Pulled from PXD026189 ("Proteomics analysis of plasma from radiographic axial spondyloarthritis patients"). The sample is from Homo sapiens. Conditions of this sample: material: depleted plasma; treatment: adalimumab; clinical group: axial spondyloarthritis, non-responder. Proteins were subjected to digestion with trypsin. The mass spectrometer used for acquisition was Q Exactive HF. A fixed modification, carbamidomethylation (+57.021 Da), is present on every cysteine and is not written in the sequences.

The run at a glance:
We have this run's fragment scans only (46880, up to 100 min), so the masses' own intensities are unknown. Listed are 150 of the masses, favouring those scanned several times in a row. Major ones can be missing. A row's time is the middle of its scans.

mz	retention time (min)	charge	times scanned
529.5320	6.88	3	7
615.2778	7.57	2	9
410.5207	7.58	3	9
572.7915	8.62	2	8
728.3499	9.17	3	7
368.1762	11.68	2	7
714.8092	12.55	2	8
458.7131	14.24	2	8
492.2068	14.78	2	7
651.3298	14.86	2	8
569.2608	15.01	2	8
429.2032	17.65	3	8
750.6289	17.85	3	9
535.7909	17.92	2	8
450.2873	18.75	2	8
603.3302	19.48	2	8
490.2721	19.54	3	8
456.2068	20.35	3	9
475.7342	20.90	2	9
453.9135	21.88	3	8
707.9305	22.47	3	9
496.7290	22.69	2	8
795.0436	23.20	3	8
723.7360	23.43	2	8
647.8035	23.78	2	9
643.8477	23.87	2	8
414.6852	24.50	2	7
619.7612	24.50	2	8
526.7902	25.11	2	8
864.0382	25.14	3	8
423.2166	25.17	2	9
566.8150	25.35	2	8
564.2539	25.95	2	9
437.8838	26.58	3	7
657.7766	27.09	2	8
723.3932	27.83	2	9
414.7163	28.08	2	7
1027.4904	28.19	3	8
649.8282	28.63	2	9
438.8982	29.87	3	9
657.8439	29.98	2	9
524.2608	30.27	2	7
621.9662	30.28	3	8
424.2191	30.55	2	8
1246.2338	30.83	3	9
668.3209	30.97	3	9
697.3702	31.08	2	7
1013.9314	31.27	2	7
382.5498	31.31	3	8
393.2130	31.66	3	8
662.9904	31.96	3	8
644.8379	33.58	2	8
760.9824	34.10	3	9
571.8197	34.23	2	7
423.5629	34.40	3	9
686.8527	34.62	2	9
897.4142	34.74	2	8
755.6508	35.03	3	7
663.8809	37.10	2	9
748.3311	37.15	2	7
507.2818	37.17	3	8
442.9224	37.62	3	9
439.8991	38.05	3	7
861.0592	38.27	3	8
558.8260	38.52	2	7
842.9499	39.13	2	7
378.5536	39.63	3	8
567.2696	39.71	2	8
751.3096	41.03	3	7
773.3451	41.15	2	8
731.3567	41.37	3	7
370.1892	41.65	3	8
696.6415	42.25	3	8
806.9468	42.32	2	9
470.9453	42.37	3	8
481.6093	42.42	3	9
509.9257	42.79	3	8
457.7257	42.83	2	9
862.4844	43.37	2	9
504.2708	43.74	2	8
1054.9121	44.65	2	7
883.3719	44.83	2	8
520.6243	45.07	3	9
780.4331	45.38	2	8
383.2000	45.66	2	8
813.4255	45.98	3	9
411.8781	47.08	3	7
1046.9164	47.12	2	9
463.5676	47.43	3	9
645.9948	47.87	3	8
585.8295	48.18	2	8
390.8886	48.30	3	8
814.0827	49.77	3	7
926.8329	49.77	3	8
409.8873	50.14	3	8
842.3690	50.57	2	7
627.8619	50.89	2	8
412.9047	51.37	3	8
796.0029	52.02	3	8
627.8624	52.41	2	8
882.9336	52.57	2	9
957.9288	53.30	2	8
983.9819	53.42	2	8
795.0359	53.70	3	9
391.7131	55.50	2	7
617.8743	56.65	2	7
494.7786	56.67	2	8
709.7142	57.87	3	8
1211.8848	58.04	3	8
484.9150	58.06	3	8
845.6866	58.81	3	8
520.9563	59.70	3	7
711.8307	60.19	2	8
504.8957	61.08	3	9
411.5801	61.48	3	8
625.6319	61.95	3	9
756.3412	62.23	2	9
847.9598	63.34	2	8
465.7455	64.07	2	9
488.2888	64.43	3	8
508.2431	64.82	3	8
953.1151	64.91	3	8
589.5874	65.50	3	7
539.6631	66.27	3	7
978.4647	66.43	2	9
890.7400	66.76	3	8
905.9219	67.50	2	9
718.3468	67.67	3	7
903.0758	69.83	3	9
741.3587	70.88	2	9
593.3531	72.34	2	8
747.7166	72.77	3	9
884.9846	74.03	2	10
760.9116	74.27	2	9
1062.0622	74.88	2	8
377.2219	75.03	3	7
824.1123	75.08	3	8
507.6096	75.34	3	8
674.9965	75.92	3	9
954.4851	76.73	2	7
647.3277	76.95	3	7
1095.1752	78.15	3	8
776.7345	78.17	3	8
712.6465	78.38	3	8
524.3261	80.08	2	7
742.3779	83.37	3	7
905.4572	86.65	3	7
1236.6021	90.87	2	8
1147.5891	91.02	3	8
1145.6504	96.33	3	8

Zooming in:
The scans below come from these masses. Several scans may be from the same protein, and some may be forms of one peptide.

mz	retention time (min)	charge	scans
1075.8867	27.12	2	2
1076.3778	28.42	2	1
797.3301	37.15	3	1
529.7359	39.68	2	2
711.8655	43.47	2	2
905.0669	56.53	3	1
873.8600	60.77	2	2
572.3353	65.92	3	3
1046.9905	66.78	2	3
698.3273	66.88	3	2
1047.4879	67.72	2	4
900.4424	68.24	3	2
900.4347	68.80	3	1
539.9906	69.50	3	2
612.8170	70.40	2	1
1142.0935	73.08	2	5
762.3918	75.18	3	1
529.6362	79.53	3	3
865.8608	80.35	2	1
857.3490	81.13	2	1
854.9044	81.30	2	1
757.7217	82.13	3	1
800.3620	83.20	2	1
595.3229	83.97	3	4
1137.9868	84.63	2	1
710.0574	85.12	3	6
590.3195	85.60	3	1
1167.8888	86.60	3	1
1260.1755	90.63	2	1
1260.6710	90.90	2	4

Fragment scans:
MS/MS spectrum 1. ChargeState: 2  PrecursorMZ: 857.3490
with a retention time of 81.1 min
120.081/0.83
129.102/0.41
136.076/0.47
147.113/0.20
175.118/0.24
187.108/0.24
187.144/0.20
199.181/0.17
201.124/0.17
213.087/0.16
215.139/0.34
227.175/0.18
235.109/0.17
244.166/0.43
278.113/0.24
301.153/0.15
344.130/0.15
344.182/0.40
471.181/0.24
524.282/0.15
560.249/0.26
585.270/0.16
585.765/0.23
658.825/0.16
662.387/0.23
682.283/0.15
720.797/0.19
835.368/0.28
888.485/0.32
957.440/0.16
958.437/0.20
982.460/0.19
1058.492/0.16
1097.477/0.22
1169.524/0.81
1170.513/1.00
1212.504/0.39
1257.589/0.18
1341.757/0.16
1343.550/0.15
Interpretation: ADSPMDDFFQCVN[Ammonia-loss]GK (weak)
Assignments: 120.081 [imm. F], 129.102 [y1-H2O], 1212.504 [y10], 835.368 [y7], 560.249 [y5], 187.108 [y2-NH3], 1097.477 [y9], 147.113 [y1], 982.460 [y8], 720.797 [y12++], 301.153 [y3], 1343.550 [y11], 344.130 [int. PMD]

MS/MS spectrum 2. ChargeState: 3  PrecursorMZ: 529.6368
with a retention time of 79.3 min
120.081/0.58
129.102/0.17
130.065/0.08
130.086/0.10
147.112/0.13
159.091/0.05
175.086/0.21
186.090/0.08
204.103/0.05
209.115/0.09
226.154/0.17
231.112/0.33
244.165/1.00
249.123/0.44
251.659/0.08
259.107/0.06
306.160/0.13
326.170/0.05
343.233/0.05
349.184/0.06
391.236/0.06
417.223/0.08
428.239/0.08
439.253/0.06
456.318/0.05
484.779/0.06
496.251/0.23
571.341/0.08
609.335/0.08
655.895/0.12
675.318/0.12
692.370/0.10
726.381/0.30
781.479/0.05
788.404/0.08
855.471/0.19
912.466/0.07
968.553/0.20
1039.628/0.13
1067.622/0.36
Interpretation: EFPYRIPLDLVPK (very strong)
Assignments: 244.165 [y2], 120.081 [imm. F], 249.123 [a2], 129.102 [y1-H2O], 226.154 [y2-H2O], 147.112 [y1], 675.318 [b5-H2O], 655.895 [y11++], 130.086 [y1-NH3], 571.341 [y5], 788.404 [b6-H2O], 417.223 [int. PYR], 439.253 [int. IPLD], 259.107 [b2-H2O], 343.233 [y3], 781.479 [y7], 326.170 [int. PLD], 456.318 [y4]

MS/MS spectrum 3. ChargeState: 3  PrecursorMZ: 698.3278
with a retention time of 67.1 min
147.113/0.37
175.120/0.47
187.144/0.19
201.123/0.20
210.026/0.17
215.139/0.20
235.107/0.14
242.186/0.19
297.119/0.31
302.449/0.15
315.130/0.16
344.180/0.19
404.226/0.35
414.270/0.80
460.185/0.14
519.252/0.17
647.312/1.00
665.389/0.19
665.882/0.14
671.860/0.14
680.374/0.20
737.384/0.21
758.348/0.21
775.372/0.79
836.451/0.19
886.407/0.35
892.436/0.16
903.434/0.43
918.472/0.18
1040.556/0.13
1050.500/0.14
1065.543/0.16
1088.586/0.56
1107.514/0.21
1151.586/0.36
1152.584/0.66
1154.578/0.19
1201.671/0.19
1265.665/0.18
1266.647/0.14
Interpretation: EANVACLDLGFQQGADTQR (very strong)
Assignments: 647.312 [y6], 775.372 [y7], 175.120 [y1], 903.434 [y8], 404.226 [y3], 886.407 [y8-NH3], 297.119 [b3-H2O], 1107.514 [y10], 758.348 [b7], 519.252 [y4], 315.130 [b3], 460.185 [int. ACLD], 1050.500 [y9]

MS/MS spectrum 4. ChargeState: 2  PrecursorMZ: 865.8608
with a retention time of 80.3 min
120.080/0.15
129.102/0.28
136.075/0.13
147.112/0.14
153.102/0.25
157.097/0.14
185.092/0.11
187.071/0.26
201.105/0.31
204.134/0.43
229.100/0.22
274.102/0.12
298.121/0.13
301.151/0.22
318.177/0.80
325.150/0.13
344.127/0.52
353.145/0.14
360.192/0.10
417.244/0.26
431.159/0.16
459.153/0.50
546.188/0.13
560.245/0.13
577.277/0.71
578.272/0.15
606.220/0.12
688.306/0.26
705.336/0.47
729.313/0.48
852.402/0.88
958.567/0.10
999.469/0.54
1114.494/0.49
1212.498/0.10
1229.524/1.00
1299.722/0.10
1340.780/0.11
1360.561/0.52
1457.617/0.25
Interpretation: ADSPMDDFFQCVNGK (very strong)
Assignments: 1229.524 [y10], 852.402 [y7], 318.177 [y3], 577.277 [y5], 999.469 [y8], 1360.561 [y11], 344.127 [int. PMD], 459.153 [int. PMDD], 1114.494 [y9], 729.313 [y12++], 705.336 [y6], 204.134 [y2], 201.105 [int. PM-CO], 129.102 [y1-H2O], 688.306 [y6-NH3], 187.071 [b2], 417.244 [y4], 1457.617 [y12], 301.151 [y3-NH3], 229.100 [int. PM], 431.159 [int. DSPM], 120.080 [imm. F], 353.145 [b4-H2O], 147.112 [y1], 157.097 [int. SP-CO], 560.245 [y5-NH3], 274.102 [b3], 606.220 [int. PMDDF], 185.092 [int. SP], 1212.498 [y10-NH3]

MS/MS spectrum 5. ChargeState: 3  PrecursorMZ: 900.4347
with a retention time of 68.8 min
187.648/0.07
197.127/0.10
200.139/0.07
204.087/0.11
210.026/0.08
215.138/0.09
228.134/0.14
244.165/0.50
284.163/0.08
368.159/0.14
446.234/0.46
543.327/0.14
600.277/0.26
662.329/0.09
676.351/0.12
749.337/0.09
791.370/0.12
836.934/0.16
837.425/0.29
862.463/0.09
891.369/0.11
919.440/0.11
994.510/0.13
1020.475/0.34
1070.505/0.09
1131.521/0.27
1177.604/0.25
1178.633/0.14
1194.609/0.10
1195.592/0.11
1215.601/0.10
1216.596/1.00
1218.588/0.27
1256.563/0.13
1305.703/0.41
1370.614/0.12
Interpretation: EKFSDASYQSINIPVTQN[Deamidated]MVPSSR (strong)
Assignments: 1216.596 [y11], 446.234 [y4], 1020.475 [y9], 1256.563 [b11], 791.370 [y7], 1370.614 [b12], 676.351 [y6], 919.440 [y8]

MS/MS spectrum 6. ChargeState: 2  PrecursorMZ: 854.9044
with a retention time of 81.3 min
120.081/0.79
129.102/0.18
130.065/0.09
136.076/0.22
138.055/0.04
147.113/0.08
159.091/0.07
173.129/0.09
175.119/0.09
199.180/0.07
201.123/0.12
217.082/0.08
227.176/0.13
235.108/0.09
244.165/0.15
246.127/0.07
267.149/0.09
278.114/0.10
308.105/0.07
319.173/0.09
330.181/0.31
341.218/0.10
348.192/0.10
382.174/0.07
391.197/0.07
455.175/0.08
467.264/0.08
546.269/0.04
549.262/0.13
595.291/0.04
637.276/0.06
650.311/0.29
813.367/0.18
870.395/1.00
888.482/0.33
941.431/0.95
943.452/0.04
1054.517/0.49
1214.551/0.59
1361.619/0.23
Interpretation: LSFFCLAGYTTESGR (very strong)
Assignments: 870.395 [y8], 941.431 [y9], 120.081 [imm. F], 1214.551 [y11], 1054.517 [y10], 330.181 [b3-H2O], 650.311 [y6], 1361.619 [y12], 136.076 [imm. Y], 813.367 [y7], 549.262 [y5], 201.123 [b2], 348.192 [b3], 173.129 [a2], 175.119 [y1], 235.108 [int. SF], 319.173 [y3], 217.082 [int. ES], 455.175 [int. FFC], 308.105 [int. FC], 382.174 [int. SFF], 637.276 [b5-H2O]

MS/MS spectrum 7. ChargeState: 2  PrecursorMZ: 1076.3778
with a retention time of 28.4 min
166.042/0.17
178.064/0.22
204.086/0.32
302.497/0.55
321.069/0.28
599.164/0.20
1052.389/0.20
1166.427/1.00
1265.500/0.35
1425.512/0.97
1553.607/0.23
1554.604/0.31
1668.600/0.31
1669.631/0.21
Interpretation: CCYDGACVNNDETCEQ[Deamidated]R (weak) / CCYDGACVNN[Deamidated]DETCEQR (very weak)
Assignments (best match): 1166.427 [y9], 1425.512 [y11], 1265.500 [y10], 1554.604 [y13 iso1], 1668.600 [y14], 321.069 [b2], 1553.607 [y13], 599.164 [b4], 1052.389 [y8]

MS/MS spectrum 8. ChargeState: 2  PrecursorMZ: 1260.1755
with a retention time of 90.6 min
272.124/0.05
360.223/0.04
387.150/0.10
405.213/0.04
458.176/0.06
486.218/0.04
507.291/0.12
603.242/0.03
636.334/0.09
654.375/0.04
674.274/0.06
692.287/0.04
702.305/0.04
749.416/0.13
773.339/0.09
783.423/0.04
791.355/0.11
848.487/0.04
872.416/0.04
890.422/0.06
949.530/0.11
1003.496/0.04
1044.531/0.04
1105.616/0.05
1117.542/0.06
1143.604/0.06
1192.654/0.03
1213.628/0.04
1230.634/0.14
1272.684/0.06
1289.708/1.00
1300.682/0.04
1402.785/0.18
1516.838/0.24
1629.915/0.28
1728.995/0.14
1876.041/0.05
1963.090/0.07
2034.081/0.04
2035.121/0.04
Interpretation: VDDGVASFVLNLPSGVTVLEFNVK (very strong)
Assignments: 1289.708 [y12], 1629.915 [y15], 1516.838 [y14], 1402.785 [y13], 1230.634 [b12], 1728.995 [y16], 749.416 [y6], 507.291 [y4], 949.530 [y8], 791.355 [b8], 387.150 [b4], 636.334 [y5], 773.339 [b8-H2O], 1963.090 [y18], 1117.542 [b11], 1272.684 [y12-NH3], 890.422 [b9], 272.124 [int. DGV], 1876.041 [y17], 1105.616 [y10], 360.223 [y3], 486.218 [b5], 1003.496 [b10], 405.213 [int. VASF], 848.487 [y7], 872.416 [b9-H2O], 1192.654 [y11]

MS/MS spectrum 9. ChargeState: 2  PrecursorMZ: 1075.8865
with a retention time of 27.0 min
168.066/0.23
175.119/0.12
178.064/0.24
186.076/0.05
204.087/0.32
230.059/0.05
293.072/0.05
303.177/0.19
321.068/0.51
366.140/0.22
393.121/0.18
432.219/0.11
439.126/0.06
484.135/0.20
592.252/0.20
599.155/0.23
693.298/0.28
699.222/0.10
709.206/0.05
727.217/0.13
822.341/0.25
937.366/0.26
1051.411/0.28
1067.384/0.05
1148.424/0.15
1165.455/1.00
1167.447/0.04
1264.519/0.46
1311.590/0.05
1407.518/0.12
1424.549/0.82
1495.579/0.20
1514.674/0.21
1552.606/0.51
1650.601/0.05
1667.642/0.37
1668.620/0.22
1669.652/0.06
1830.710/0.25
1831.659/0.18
Interpretation: CCYDGACVNNDETCEQR (very strong)
Assignments: 1165.455 [y9], 1424.549 [y11], 321.068 [b2], 1552.606 [y13], 1264.519 [y10], 1667.642 [y14], 693.298 [y5], 1051.411 [y8], 937.366 [y7], 822.341 [y6], 1830.710 [y15], 599.155 [b4], 592.252 [y4], 1495.579 [y12], 484.135 [b3], 303.177 [y2], 1148.424 [y9-NH3], 727.217 [b6], 1407.518 [y11-NH3], 175.119 [y1], 432.219 [y3], 699.222 [a6], 439.126 [int. CYD], 293.072 [a2], 1650.601 [y14-NH3], 1067.384 [p-NH3++], 709.206 [b6-H2O]

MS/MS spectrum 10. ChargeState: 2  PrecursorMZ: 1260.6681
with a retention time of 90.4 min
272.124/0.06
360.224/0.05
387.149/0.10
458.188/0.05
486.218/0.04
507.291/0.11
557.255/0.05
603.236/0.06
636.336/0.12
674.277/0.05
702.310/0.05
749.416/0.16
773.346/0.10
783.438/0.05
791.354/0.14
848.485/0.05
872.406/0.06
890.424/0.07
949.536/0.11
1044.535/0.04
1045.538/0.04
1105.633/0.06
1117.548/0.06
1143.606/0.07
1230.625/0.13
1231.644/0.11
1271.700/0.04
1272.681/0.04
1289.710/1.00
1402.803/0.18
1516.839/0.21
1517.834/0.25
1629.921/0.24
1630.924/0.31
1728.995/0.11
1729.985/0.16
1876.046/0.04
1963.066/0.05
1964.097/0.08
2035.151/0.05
Interpretation: VDDGVASFVLNLPSGVTVLEFNVK at M+1 (strong)
Assignments: 1289.710 [y12], 1630.924 [y15 iso1], 1517.834 [y14 iso1], 1629.921 [y15], 1516.839 [y14], 1402.803 [y13], 749.416 [y6], 1729.985 [y16 iso1], 791.354 [b8], 1230.625 [b12], 636.336 [y5], 507.291 [y4], 1728.995 [y16], 949.536 [y8], 387.149 [b4], 773.346 [b8-H2O], 890.424 [b9], 1117.548 [b11], 872.406 [b9-H2O], 1105.633 [y10], 272.124 [int. DGV], 848.485 [y7], 557.255 [b6], 1963.066 [y18], 360.224 [y3], 486.218 [b5], 1271.700 [y12-H2O], 1876.046 [y17], 1272.681 [y12-NH3]

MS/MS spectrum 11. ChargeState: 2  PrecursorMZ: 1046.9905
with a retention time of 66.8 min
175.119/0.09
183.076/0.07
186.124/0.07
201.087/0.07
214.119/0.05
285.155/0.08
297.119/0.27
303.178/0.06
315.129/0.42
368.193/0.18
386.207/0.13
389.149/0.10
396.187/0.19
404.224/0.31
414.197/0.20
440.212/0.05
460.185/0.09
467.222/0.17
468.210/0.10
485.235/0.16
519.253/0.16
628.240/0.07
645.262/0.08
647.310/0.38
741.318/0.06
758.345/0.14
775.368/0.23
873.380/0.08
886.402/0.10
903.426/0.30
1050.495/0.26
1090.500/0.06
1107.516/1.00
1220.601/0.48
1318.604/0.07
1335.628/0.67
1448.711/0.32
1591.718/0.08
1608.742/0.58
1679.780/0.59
The same neutral mass as scan 3, in a different charge state and at about the same time. Recurring here: scan 3's y1, y3, y4, y6, y7, y8, y9 and y10.
Interpretation: EANVACLDLGFQQGADTQR (very strong)
Assignments: 1107.516 [y10], 1335.628 [y12], 1679.780 [y15], 1608.742 [y14], 1220.601 [y11], 315.129 [b3], 647.310 [y6], 1448.711 [y13], 404.224 [y3], 903.426 [y8], 297.119 [b3-H2O], 1050.495 [y9], 775.368 [y7], 414.197 [b4], 396.187 [b4-H2O], 467.222 [b5-H2O], 519.253 [y4], 485.235 [b5], 758.345 [b7], 886.402 [y8-NH3], 389.149 [int. CLD], 468.210 [b5-NH3], 460.185 [int. ACLD], 175.119 [y1], 873.380 [b8], 285.155 [int. ANV], 645.262 [b6], 1591.718 [y14-NH3], 186.124 [int. NV-CO], 628.240 [b6-NH3], 183.076 [b2-H2O], 1318.604 [b12], 201.087 [b2], 1090.500 [y10-NH3], 741.318 [b7-NH3], 303.178 [y2], 214.119 [int. NV]

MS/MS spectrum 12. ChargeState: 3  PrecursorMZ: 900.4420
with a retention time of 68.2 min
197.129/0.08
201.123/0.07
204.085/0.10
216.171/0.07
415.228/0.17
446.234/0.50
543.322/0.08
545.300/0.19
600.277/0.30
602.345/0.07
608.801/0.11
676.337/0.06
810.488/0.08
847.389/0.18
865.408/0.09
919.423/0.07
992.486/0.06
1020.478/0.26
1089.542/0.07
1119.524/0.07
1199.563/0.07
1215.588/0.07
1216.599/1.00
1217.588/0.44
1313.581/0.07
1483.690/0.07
Interpretation: EKFSDASYQSINIPVTQ[Deamidated]NMVPSSR (weak) / EKFSDASYQSINIPVTQN[Deamidated]MVPSSR (weak)
Assignments (best match): 1216.599 [y11], 446.234 [y4], 600.277 [y11-NH3++], 1020.478 [y9], 545.300 [y5], 608.801 [y11++], 197.129 [int. PV], 919.423 [y8], 201.123 [int. SI], 1199.563 [y11-NH3], 1483.690 [b13], 1119.524 [y10], 676.337 [y6]

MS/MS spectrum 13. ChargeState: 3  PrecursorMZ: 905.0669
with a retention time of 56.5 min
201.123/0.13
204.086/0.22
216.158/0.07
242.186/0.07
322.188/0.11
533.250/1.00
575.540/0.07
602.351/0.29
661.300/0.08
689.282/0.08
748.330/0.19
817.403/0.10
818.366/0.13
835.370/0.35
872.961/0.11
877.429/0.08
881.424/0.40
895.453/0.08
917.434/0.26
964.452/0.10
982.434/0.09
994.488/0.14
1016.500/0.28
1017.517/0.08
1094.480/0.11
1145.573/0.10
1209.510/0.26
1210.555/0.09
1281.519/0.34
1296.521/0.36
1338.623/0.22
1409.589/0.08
Interpretation: TTGGKDEEVVQCLSDGW[Oxidation]SSQPTCR (weak)
Assignments: 533.250 [y4], 1296.521 [y11], 835.370 [y7], 1016.500 [b10], 917.434 [b9], 1209.510 [y10], 748.330 [y6], 818.366 [b8], 201.123 [int. LS], 1094.480 [y9], 1409.589 [y12], 661.300 [y5]

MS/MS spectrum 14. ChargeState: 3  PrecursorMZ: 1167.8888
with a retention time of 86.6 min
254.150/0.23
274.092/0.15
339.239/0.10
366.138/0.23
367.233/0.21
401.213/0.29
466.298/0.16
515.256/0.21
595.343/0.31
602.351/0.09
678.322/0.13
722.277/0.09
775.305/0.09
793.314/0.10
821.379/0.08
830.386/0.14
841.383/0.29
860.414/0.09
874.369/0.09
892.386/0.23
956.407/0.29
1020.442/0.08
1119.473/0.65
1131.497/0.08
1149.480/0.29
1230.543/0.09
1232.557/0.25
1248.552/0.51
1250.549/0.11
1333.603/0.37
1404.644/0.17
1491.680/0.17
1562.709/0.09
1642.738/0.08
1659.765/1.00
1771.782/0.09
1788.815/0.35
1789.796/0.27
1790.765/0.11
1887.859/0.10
Interpretation: ECVGFEAVQEVPVGLVQ[Deamidated]PASATLYDYYNPER (strong)
Assignments: 1659.765 [y14], 1119.473 [y8], 1248.552 [b11], 1333.603 [y10], 1788.815 [y15], 595.343 [int. PVGLVQ[Deamidated]], 1149.480 [b10], 956.407 [y7], 841.383 [y6], 401.213 [y3], 1232.557 [y9], 254.150 [int. PVG], 892.386 [b8], 515.256 [y4], 367.233 [int. PVGL], 1491.680 [y12], 1404.644 [y11], 466.298 [int. PVGLV], 830.386 [y14++], 678.322 [y5], 793.314 [b7], 1887.859 [y16], 775.305 [b7-H2O], 1562.709 [y13], 874.369 [b8-H2O], 1230.543 [b11-H2O], 1771.782 [y15-NH3], 722.277 [b6], 821.379 [y14-H2O++], 1642.738 [y14-NH3], 1020.442 [b9]

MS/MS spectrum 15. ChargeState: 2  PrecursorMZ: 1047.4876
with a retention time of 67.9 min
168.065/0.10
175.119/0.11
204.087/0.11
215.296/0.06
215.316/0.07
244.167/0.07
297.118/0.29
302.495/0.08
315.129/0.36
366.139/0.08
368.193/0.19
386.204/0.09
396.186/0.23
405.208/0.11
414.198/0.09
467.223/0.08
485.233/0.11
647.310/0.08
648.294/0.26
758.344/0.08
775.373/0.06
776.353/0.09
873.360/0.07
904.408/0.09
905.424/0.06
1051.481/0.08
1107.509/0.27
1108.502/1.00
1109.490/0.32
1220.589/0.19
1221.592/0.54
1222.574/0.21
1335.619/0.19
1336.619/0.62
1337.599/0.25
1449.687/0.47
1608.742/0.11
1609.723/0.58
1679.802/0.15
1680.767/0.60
Compared with scan 11, the neutral mass is about 0.99 Da heavier. Recurring here: scan 11's b3, b4, b5, b7 and y1. Moved by the same mass: scan 11's y3 to 405.208, y6 to 648.294, y7 to 776.353, y8 to 904.408, y9 to 1051.481.
Interpretation: EANVACLDLGFQQGADTQ[Deamidated]R (strong)
Assignments: 1108.502 [y10], 1336.619 [y12], 1680.767 [y15], 1609.723 [y14], 1221.592 [y11], 1449.687 [y13], 315.129 [b3], 297.118 [b3-H2O], 648.294 [y6], 396.186 [b4-H2O], 485.233 [b5], 175.119 [y1], 405.208 [y3], 776.353 [y7], 414.198 [b4], 904.408 [y8], 386.204 [a4], 758.344 [b7], 467.223 [b5-H2O], 1051.481 [y9]

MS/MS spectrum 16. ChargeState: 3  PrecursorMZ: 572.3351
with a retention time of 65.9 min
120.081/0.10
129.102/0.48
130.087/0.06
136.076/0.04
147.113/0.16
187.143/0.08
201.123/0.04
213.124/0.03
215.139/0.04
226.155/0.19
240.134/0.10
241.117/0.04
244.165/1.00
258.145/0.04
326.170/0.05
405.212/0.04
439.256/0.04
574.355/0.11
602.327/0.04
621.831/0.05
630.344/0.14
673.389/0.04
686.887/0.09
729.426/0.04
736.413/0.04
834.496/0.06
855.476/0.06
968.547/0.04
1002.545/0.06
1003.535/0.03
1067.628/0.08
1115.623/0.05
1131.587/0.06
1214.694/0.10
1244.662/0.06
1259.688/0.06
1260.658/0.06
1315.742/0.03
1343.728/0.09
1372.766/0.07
Interpretation: KEFPYRIPLDLVPK (strong)
Assignments: 244.165 [y2], 129.102 [y1-H2O], 226.155 [y2-H2O], 147.113 [y1], 630.344 [b10++], 120.081 [imm. F], 240.134 [b2-H2O], 686.887 [b11++], 1372.766 [b11], 130.087 [y1-NH3], 1259.688 [b10], 621.831 [b10-NH3++], 326.170 [int. PLD], 241.117 [b2-NH3], 729.426 [y12++], 136.076 [imm. Y], 736.413 [b12++], 258.145 [b2], 405.212 [b3], 439.256 [int. IPLD]

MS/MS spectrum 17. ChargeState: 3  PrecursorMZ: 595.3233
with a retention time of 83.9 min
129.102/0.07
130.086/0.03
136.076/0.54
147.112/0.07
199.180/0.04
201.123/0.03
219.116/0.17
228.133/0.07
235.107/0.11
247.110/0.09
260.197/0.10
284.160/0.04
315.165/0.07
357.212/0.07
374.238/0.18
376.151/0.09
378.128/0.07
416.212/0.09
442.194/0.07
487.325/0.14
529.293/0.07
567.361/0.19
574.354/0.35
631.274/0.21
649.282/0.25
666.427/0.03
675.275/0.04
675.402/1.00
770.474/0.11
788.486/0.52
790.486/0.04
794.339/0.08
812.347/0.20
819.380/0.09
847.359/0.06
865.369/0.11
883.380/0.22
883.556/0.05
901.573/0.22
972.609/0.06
Interpretation: M[Oxidation]VETTAYALLTSLNLK (very strong)
Assignments: 675.402 [y6], 136.076 [imm. Y], 788.486 [y7], 574.354 [y5], 649.282 [b6], 901.573 [y8], 883.380 [b8], 631.274 [b6-H2O], 812.347 [b7], 374.238 [y3], 219.116 [a2], 487.325 [y4], 865.369 [b8-H2O], 770.474 [y7-H2O], 235.107 [int. AY], 260.197 [y2], 376.151 [b3], 416.212 [int. TSLN], 247.110 [b2], 794.339 [b7-H2O], 228.133 [int. LN], 129.102 [y1-H2O], 315.165 [int. SLN], 147.112 [y1], 357.212 [y3-NH3], 972.609 [y9], 883.556 [y8-H2O], 130.086 [y1-NH3], 201.123 [int. SL]

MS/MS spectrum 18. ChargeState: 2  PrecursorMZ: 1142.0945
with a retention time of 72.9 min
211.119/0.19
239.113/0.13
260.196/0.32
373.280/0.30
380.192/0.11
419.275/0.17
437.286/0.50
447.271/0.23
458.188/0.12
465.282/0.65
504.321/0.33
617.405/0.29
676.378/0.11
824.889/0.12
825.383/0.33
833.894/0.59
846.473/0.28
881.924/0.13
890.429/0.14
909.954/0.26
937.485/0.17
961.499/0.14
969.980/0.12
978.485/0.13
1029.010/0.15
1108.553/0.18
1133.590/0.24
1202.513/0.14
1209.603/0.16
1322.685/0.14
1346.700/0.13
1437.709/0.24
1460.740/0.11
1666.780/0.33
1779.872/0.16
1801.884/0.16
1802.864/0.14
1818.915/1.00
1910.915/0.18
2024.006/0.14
Interpretation: IITHPNFNGNTLDNDIMLIK (very strong)
Assignments: 1818.915 [y16], 465.282 [b4], 833.894 [b15++], 437.286 [a4], 1666.780 [b15], 504.321 [y4], 825.383 [b15-NH3++], 260.196 [y2], 373.280 [y3], 617.405 [y5], 846.473 [y7], 909.954 [y16++], 1133.590 [p-NH3++], 1437.709 [b13], 447.271 [b4-H2O], 211.119 [int. TH-CO], 1910.915 [b17], 1108.553 [b10], 937.485 [b8], 1779.872 [b16], 1801.884 [y16-NH3], 1209.603 [b11], 1029.010 [y18++], 1322.685 [b12], 890.429 [b16++], 961.499 [y8], 2024.006 [b18], 881.924 [b16-NH3++], 239.113 [int. TH], 1346.700 [y12], 978.485 [y17++], 824.889 [b15-H2O++], 969.980 [y17-NH3++], 458.188 [int. LDND], 676.378 [b6], 1460.740 [y13]

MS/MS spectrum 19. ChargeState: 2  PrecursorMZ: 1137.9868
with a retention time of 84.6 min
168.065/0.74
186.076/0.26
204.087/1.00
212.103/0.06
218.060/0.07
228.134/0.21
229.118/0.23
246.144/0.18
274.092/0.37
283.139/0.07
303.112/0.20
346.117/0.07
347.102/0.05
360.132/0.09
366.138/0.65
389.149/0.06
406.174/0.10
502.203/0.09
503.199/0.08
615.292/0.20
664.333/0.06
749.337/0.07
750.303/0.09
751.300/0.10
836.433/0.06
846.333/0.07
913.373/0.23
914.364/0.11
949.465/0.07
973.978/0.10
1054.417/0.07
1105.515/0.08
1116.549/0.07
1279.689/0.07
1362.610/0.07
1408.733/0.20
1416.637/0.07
Interpretation: AACAQLN[Deamidated]DFLQEYGTQ[Deamidated]GCQV (weak) / AACAQLNDFLQ[Deamidated]EYGTQ[Deamidated]GCQV (very weak)
Assignments (best match): 229.118 [y2-NH3], 913.373 [y8], 228.134 [y2-H2O], 303.112 [b3], 615.292 [b6], 246.144 [y2], 406.174 [y3], 360.132 [int. CAQ], 750.303 [y7], 502.203 [b5], 1105.515 [b10], 1362.610 [b12], 346.117 [int. GCQ], 389.149 [y3-NH3], 347.102 [int. Q[Deamidated]GC]

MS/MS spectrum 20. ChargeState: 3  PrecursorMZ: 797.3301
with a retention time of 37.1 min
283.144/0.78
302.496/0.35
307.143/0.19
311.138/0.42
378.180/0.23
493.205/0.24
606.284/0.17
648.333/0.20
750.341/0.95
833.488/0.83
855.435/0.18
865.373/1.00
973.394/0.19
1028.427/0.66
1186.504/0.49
Interpretation: FYEKEM[Oxidation]ECAGTYDGSIDACK (strong)
Assignments: 865.373 [y8], 750.341 [y7], 283.144 [a2], 1028.427 [y9], 1186.504 [y11], 311.138 [b2], 493.205 [y4], 378.180 [y3], 307.143 [y2], 973.394 [b7], 606.284 [y5]

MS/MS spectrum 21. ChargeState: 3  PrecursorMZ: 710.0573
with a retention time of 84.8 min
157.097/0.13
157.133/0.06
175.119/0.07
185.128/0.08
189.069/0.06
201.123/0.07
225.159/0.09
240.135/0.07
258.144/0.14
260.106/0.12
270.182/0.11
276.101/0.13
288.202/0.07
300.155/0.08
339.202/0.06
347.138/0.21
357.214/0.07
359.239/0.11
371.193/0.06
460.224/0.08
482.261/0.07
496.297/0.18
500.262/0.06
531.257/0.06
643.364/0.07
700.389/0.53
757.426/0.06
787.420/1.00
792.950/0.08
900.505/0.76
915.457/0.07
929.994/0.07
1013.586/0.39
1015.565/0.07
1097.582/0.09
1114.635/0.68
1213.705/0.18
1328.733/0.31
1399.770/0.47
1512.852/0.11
Interpretation: VGLSGMAIADVTLLSGFHALR (very strong)
Assignments: 787.420 [y7], 900.505 [y8], 1114.635 [y10], 700.389 [y6], 1399.770 [y13], 1013.586 [y9], 1328.733 [y12], 347.138 [int. SGMA], 496.297 [y4], 1213.705 [y11], 258.144 [int. GLS], 157.097 [b2], 276.101 [int. SGM], 260.106 [int. GMA], 359.239 [y3], 1512.852 [y14], 270.182 [b3], 300.155 [int. IAD], 185.128 [int. AI], 357.214 [b4], 175.119 [y1], 240.135 [int. GLS-H2O], 643.364 [y5], 201.123 [int. LS], 288.202 [y2], 915.457 [b10], 929.994 [y18++], 371.193 [int. AIAD], 189.069 [int. GM], 157.133 [int. AI-CO], 339.202 [b4-H2O]

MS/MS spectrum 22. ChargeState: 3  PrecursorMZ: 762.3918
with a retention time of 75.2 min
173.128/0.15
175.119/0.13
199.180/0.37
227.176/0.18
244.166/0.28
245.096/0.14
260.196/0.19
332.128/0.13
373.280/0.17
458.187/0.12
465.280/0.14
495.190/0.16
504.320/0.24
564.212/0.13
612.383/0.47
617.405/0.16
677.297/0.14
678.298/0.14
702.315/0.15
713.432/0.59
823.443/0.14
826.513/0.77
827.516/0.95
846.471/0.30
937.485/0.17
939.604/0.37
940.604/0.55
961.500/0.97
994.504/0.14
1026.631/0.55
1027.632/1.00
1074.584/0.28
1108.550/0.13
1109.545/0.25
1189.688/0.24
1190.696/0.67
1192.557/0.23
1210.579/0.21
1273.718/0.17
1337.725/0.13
Interpretation: IITHPNFNGN[Deamidated]TLDNDIMLIK at M+1 (strong)
Assignments: 961.500 [y8], 199.180 [a2], 846.471 [y7], 1074.584 [y9], 504.320 [y4], 1210.579 [b11], 260.196 [y2], 227.176 [b2], 937.485 [b8], 373.280 [y3], 617.405 [y5], 994.504 [b9], 465.280 [b4], 823.443 [b7], 458.187 [int. LDND]

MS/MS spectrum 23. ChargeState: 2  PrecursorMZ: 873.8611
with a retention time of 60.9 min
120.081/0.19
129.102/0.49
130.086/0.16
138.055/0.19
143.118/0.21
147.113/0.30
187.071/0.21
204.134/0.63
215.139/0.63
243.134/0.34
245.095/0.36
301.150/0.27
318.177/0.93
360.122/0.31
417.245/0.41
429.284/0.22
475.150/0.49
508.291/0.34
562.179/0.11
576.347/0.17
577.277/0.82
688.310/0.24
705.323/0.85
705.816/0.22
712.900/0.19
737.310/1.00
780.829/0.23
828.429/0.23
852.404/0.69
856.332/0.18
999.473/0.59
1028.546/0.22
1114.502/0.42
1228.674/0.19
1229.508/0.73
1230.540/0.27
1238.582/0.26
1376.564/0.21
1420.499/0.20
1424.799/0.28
Relative to scan 4, the neutral mass is about 16.00 Da heavier. Shared peaks include scan 4's y1, y2, y3, y4, y5, y7, y8 and y9. Moved by the same mass, divided by the ion's charge: scan 4's y11 to 1376.564, y12++ to 737.310.
Interpretation: ADSPM[Oxidation]DDFFQCVNGK (very strong)
Assignments: 737.310 [y12++], 318.177 [y3], 577.277 [y5], 852.404 [y7], 204.134 [y2], 999.473 [y8], 129.102 [y1-H2O], 475.150 [int. PM[Oxidation]DD], 1114.502 [y9], 417.245 [y4], 245.095 [int. PM[Oxidation]], 360.122 [int. PM[Oxidation]D], 147.113 [y1], 301.150 [y3-NH3], 688.310 [y6-NH3], 780.829 [y13++], 1376.564 [y11], 187.071 [b2], 120.081 [imm. F], 130.086 [y1-NH3]

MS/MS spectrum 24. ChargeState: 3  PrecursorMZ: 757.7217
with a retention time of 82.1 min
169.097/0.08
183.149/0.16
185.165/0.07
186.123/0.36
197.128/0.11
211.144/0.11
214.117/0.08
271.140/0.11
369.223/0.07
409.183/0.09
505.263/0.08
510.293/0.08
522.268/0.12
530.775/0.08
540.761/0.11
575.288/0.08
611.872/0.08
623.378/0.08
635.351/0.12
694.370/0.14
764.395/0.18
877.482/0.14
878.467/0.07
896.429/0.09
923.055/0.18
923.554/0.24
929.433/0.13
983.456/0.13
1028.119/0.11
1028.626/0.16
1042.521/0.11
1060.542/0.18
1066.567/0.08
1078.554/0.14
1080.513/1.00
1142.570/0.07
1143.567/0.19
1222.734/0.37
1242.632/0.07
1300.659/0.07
Interpretation: DGHVILQ[Deamidated]LNSIPSSDFLCVR (very strong)
Assignments: 1080.513 [y9], 764.395 [b7], 1060.542 [b10-H2O], 183.149 [int. IP-CO], 694.370 [y5], 877.482 [b8], 1078.554 [b10], 983.456 [y8], 522.268 [b5], 635.351 [b6], 540.761 [y9++], 211.144 [int. IP], 409.183 [b4], 896.429 [y7], 530.775 [b10-H2O++]

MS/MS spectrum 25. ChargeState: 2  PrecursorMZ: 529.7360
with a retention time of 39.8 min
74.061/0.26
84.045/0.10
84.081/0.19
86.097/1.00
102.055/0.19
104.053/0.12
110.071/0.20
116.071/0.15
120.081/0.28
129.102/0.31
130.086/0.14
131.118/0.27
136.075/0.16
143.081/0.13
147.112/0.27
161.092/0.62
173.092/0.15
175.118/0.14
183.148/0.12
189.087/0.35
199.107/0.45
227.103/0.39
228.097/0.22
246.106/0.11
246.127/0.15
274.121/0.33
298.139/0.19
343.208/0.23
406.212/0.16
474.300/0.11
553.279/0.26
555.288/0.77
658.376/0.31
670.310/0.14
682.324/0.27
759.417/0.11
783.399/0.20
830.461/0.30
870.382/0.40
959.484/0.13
Interpretation: TSGMQ[Deamidated]FCVK (very strong)
Assignments: 161.092 [a2], 870.382 [y7], 189.087 [b2], 129.102 [y1-H2O], 120.081 [imm. F], 147.112 [y1], 682.324 [y5], 553.279 [y4], 74.061 [a1], 228.097 [b3-H2O], 84.081 [imm. K-NH3], 406.212 [y3], 130.086 [y1-NH3], 104.053 [imm. M], 246.106 [b3]

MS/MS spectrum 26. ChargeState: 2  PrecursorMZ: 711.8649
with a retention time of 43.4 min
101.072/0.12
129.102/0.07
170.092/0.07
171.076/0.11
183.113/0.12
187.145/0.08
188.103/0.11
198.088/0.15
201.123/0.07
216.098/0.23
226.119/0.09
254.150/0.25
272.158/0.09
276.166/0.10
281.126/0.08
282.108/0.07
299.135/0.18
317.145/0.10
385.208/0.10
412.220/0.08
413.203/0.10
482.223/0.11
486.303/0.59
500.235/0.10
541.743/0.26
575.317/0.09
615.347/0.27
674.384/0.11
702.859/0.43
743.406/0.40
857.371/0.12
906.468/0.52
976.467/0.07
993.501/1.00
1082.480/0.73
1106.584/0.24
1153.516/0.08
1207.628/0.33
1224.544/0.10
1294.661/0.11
Interpretation: QSTLSYQEPLRT (very strong)
Assignments: 993.501 [y8], 486.303 [y4], 906.468 [y7], 702.859 [p-H2O++], 743.406 [y6], 1207.628 [y10], 615.347 [y5], 1106.584 [y9], 216.098 [b2], 299.135 [b3-H2O], 198.088 [b2-H2O], 183.113 [int. LS-H2O], 101.072 [a1], 188.103 [a2], 1294.661 [y11], 500.235 [b5-NH3], 317.145 [b3], 413.203 [b4-NH3], 276.166 [y2], 412.220 [b4-H2O], 976.467 [y8-NH3], 201.123 [int. LS]

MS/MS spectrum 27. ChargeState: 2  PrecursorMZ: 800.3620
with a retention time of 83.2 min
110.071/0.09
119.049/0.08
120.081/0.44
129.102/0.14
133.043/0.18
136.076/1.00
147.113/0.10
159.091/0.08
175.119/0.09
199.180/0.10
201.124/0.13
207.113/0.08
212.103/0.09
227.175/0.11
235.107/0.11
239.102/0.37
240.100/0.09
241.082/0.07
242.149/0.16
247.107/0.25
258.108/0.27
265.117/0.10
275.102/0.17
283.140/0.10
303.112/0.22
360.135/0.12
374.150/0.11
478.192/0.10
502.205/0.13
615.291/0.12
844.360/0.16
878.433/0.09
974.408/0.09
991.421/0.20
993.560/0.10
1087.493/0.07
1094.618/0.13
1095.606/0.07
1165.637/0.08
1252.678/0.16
Interpretation: AACAQLNDFLQEYG (very strong)
Assignments: 136.076 [imm. Y], 120.081 [imm. F], 239.102 [y2], 258.108 [int. QE], 303.112 [b3], 991.421 [b9], 133.043 [imm. C(cam)], 242.149 [int. QL], 844.360 [b8], 502.205 [b5], 360.135 [int. CAQ], 615.291 [b6], 374.150 [b4], 478.192 [y4-H2O], 974.408 [b9-NH3], 1087.493 [b10-NH3]

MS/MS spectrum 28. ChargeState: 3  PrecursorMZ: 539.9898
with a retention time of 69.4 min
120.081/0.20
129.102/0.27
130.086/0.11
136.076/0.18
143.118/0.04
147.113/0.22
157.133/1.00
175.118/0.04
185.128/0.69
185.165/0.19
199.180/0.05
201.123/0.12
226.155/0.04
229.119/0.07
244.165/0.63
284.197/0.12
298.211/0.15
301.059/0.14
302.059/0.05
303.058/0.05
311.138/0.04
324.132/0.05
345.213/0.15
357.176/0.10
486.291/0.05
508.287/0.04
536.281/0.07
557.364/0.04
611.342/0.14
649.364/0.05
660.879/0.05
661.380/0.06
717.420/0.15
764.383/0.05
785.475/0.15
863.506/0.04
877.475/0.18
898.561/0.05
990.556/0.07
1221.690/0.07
Interpretation: ALLVGEHLN[Deamidated]IIVTPK (strong)
Assignments: 157.133 [a2], 185.128 [b2], 244.165 [y2], 129.102 [y1-H2O], 147.113 [y1], 785.475 [y7], 717.420 [y13++], 298.211 [b3], 345.213 [y3], 611.342 [y11++], 201.123 [int. VT], 130.086 [y1-NH3], 229.119 [int. LN[Deamidated]], 1221.690 [y11], 661.380 [y12++ iso1], 660.879 [y12++], 898.561 [y8], 324.132 [int. GEH], 226.155 [y2-H2O], 557.364 [y5]

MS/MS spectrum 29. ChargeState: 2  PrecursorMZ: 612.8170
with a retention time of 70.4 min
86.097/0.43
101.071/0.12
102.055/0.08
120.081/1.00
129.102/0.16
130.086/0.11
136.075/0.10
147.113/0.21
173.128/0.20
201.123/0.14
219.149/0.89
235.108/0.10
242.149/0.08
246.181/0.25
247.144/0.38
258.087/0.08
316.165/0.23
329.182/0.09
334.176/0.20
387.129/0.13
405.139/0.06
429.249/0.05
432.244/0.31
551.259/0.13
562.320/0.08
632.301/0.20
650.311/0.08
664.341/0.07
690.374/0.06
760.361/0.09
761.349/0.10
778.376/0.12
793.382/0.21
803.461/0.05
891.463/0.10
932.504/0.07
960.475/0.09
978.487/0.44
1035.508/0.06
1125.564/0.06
Interpretation: VFSLQW[Dioxidation]GEVK (strong)
Assignments: 120.081 [imm. F], 219.149 [a2], 978.487 [y8], 86.097 [imm. L/I], 247.144 [b2], 432.244 [y4], 246.181 [y2], 316.165 [b3-H2O], 793.382 [b6], 147.113 [y1], 334.176 [b3], 632.301 [y5-H2O], 173.128 [int. SL-CO], 129.102 [y1-H2O], 201.123 [int. SL], 387.129 [int. W[Dioxidation]GE-H2O], 101.071 [imm. Q], 778.376 [y6], 130.086 [y1-NH3], 235.108 [int. FS], 761.349 [y6-NH3], 891.463 [y7], 960.475 [y8-H2O], 760.361 [y6-H2O], 329.182 [int. SLQ], 650.311 [y5], 242.149 [int. LQ], 102.055 [imm. E], 1125.564 [y9], 405.139 [int. W[Dioxidation]GE], 429.249 [b4-H2O]

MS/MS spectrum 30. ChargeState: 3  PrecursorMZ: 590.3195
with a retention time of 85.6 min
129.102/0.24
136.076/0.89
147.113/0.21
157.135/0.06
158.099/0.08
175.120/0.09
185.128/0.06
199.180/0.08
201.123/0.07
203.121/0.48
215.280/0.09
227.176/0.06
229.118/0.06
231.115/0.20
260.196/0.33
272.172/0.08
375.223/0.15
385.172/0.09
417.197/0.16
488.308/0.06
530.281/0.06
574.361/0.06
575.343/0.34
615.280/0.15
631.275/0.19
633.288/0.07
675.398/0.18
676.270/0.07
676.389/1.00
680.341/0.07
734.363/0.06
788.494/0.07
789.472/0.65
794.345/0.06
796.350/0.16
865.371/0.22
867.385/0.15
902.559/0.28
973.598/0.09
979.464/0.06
Interpretation: MVETTAYALLTSLN[Deamidated]LK (very strong)
Assignments: 676.389 [y6], 136.076 [imm. Y], 789.472 [y7], 203.121 [a2], 575.343 [y5], 260.196 [y2], 902.559 [y8], 129.102 [y1-H2O], 147.113 [y1], 231.115 [b2], 417.197 [int. TSLN[Deamidated]], 796.350 [b7], 615.280 [b6-H2O], 867.385 [b8], 375.223 [y3], 973.598 [y9], 199.180 [int. LL-CO], 633.288 [b6], 201.123 [int. SL], 488.308 [y4], 227.176 [int. LL], 157.135 [int. AL-CO], 185.128 [int. AL], 229.118 [int. VE]

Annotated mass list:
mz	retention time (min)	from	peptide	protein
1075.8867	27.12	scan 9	CCYDGACVNNDETCEQR	C5
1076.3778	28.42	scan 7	CCYDGACVNNDETCEQ[Deamidated]R (site uncertain)	C5
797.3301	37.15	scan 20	FYEKEM[Oxidation]ECAGTYDGSIDACK	CFI
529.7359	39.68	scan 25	TSGMQ[Deamidated]FCVK	C5
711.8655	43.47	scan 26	QSTLSYQEPLRT	F13B
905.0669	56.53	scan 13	TTGGKDEEVVQCLSDGW[Oxidation]SSQPTCR (only a guess)	F13B, if the peptide is right
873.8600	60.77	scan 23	ADSPM[Oxidation]DDFFQCVNGK	CFI
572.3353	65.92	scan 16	KEFPYRIPLDLVPK	C5
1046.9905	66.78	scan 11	EANVACLDLGFQQGADTQR	CFI
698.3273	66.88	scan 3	EANVACLDLGFQQGADTQR	CFI
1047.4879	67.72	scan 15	EANVACLDLGFQQGADTQ[Deamidated]R	CFI
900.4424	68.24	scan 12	EKFSDASYQSINIPVTQ[Deamidated]NMVPSSR (site uncertain)	C5
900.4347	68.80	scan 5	EKFSDASYQSINIPVTQN[Deamidated]MVPSSR	C5
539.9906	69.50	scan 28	ALLVGEHLN[Deamidated]IIVTPK	C5
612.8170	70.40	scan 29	VFSLQW[Dioxidation]GEVK	CFI
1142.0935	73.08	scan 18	IITHPNFNGNTLDNDIMLIK	Trypsin (P00761) of Sus scrofa, a contaminant
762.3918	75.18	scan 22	IITHPNFNGN[Deamidated]TLDNDIMLIK at M+1	Trypsin (P00761) of Sus scrofa, a contaminant
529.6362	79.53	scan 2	EFPYRIPLDLVPK	C5
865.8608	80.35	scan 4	ADSPMDDFFQCVNGK	CFI
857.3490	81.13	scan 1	ADSPMDDFFQCVN[Ammonia-loss]GK (uncertain)	CFI, if the peptide is right
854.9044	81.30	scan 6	LSFFCLAGYTTESGR	F13B
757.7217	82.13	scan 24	DGHVILQ[Deamidated]LNSIPSSDFLCVR	C5
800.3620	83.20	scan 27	AACAQLNDFLQEYG	C4A (or a close relative)
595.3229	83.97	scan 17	M[Oxidation]VETTAYALLTSLNLK	C5
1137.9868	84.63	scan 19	AACAQLN[Deamidated]DFLQEYGTQ[Deamidated]GCQV (site uncertain)	C4A (or a close relative)
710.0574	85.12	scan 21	VGLSGMAIADVTLLSGFHALR	C4A (or a close relative)
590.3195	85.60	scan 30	MVETTAYALLTSLN[Deamidated]LK	C5
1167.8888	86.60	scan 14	ECVGFEAVQEVPVGLVQ[Deamidated]PASATLYDYYNPER	C4A (or a close relative)
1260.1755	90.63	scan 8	VDDGVASFVLNLPSGVTVLEFNVK	C5
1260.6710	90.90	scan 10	VDDGVASFVLNLPSGVTVLEFNVK at M+1	C5

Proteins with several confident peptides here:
- Scans 2, 5, 7, 8, 9, 10, 12, 16, 17, 24, 25, 28 and 30: 9 peptides of Complement C5 (C5, P01031). These scans cover residues 413-436, 475-489, 516-539, 698-714, 850-858, 957-970, 1247-1262 and 1457-1476 of its 1676 residues.
- Scans 3, 4, 11, 15, 20, 23 and 29: 4 peptides of Complement factor I (CFI, P05156). These scans cover residues 149-167, 219-233, 481-490 and 503-522 of its 583 residues. Scan 1 may belong here too.
- Scans 6 and 26: 2 peptides of Coagulation factor XIII B chain (F13B, P05160). These scans cover residues 55-69 and 650-661 of its 661 residues. Scan 13 may belong here too.
- Scans 14, 19, 21 and 27: 4 peptides of Complement C4-A (C4A, P0C0L4). These scans cover residues 1478-1498, 1534-1564 and 1725-1744 of its 1744 residues. Each could also come from a close relative.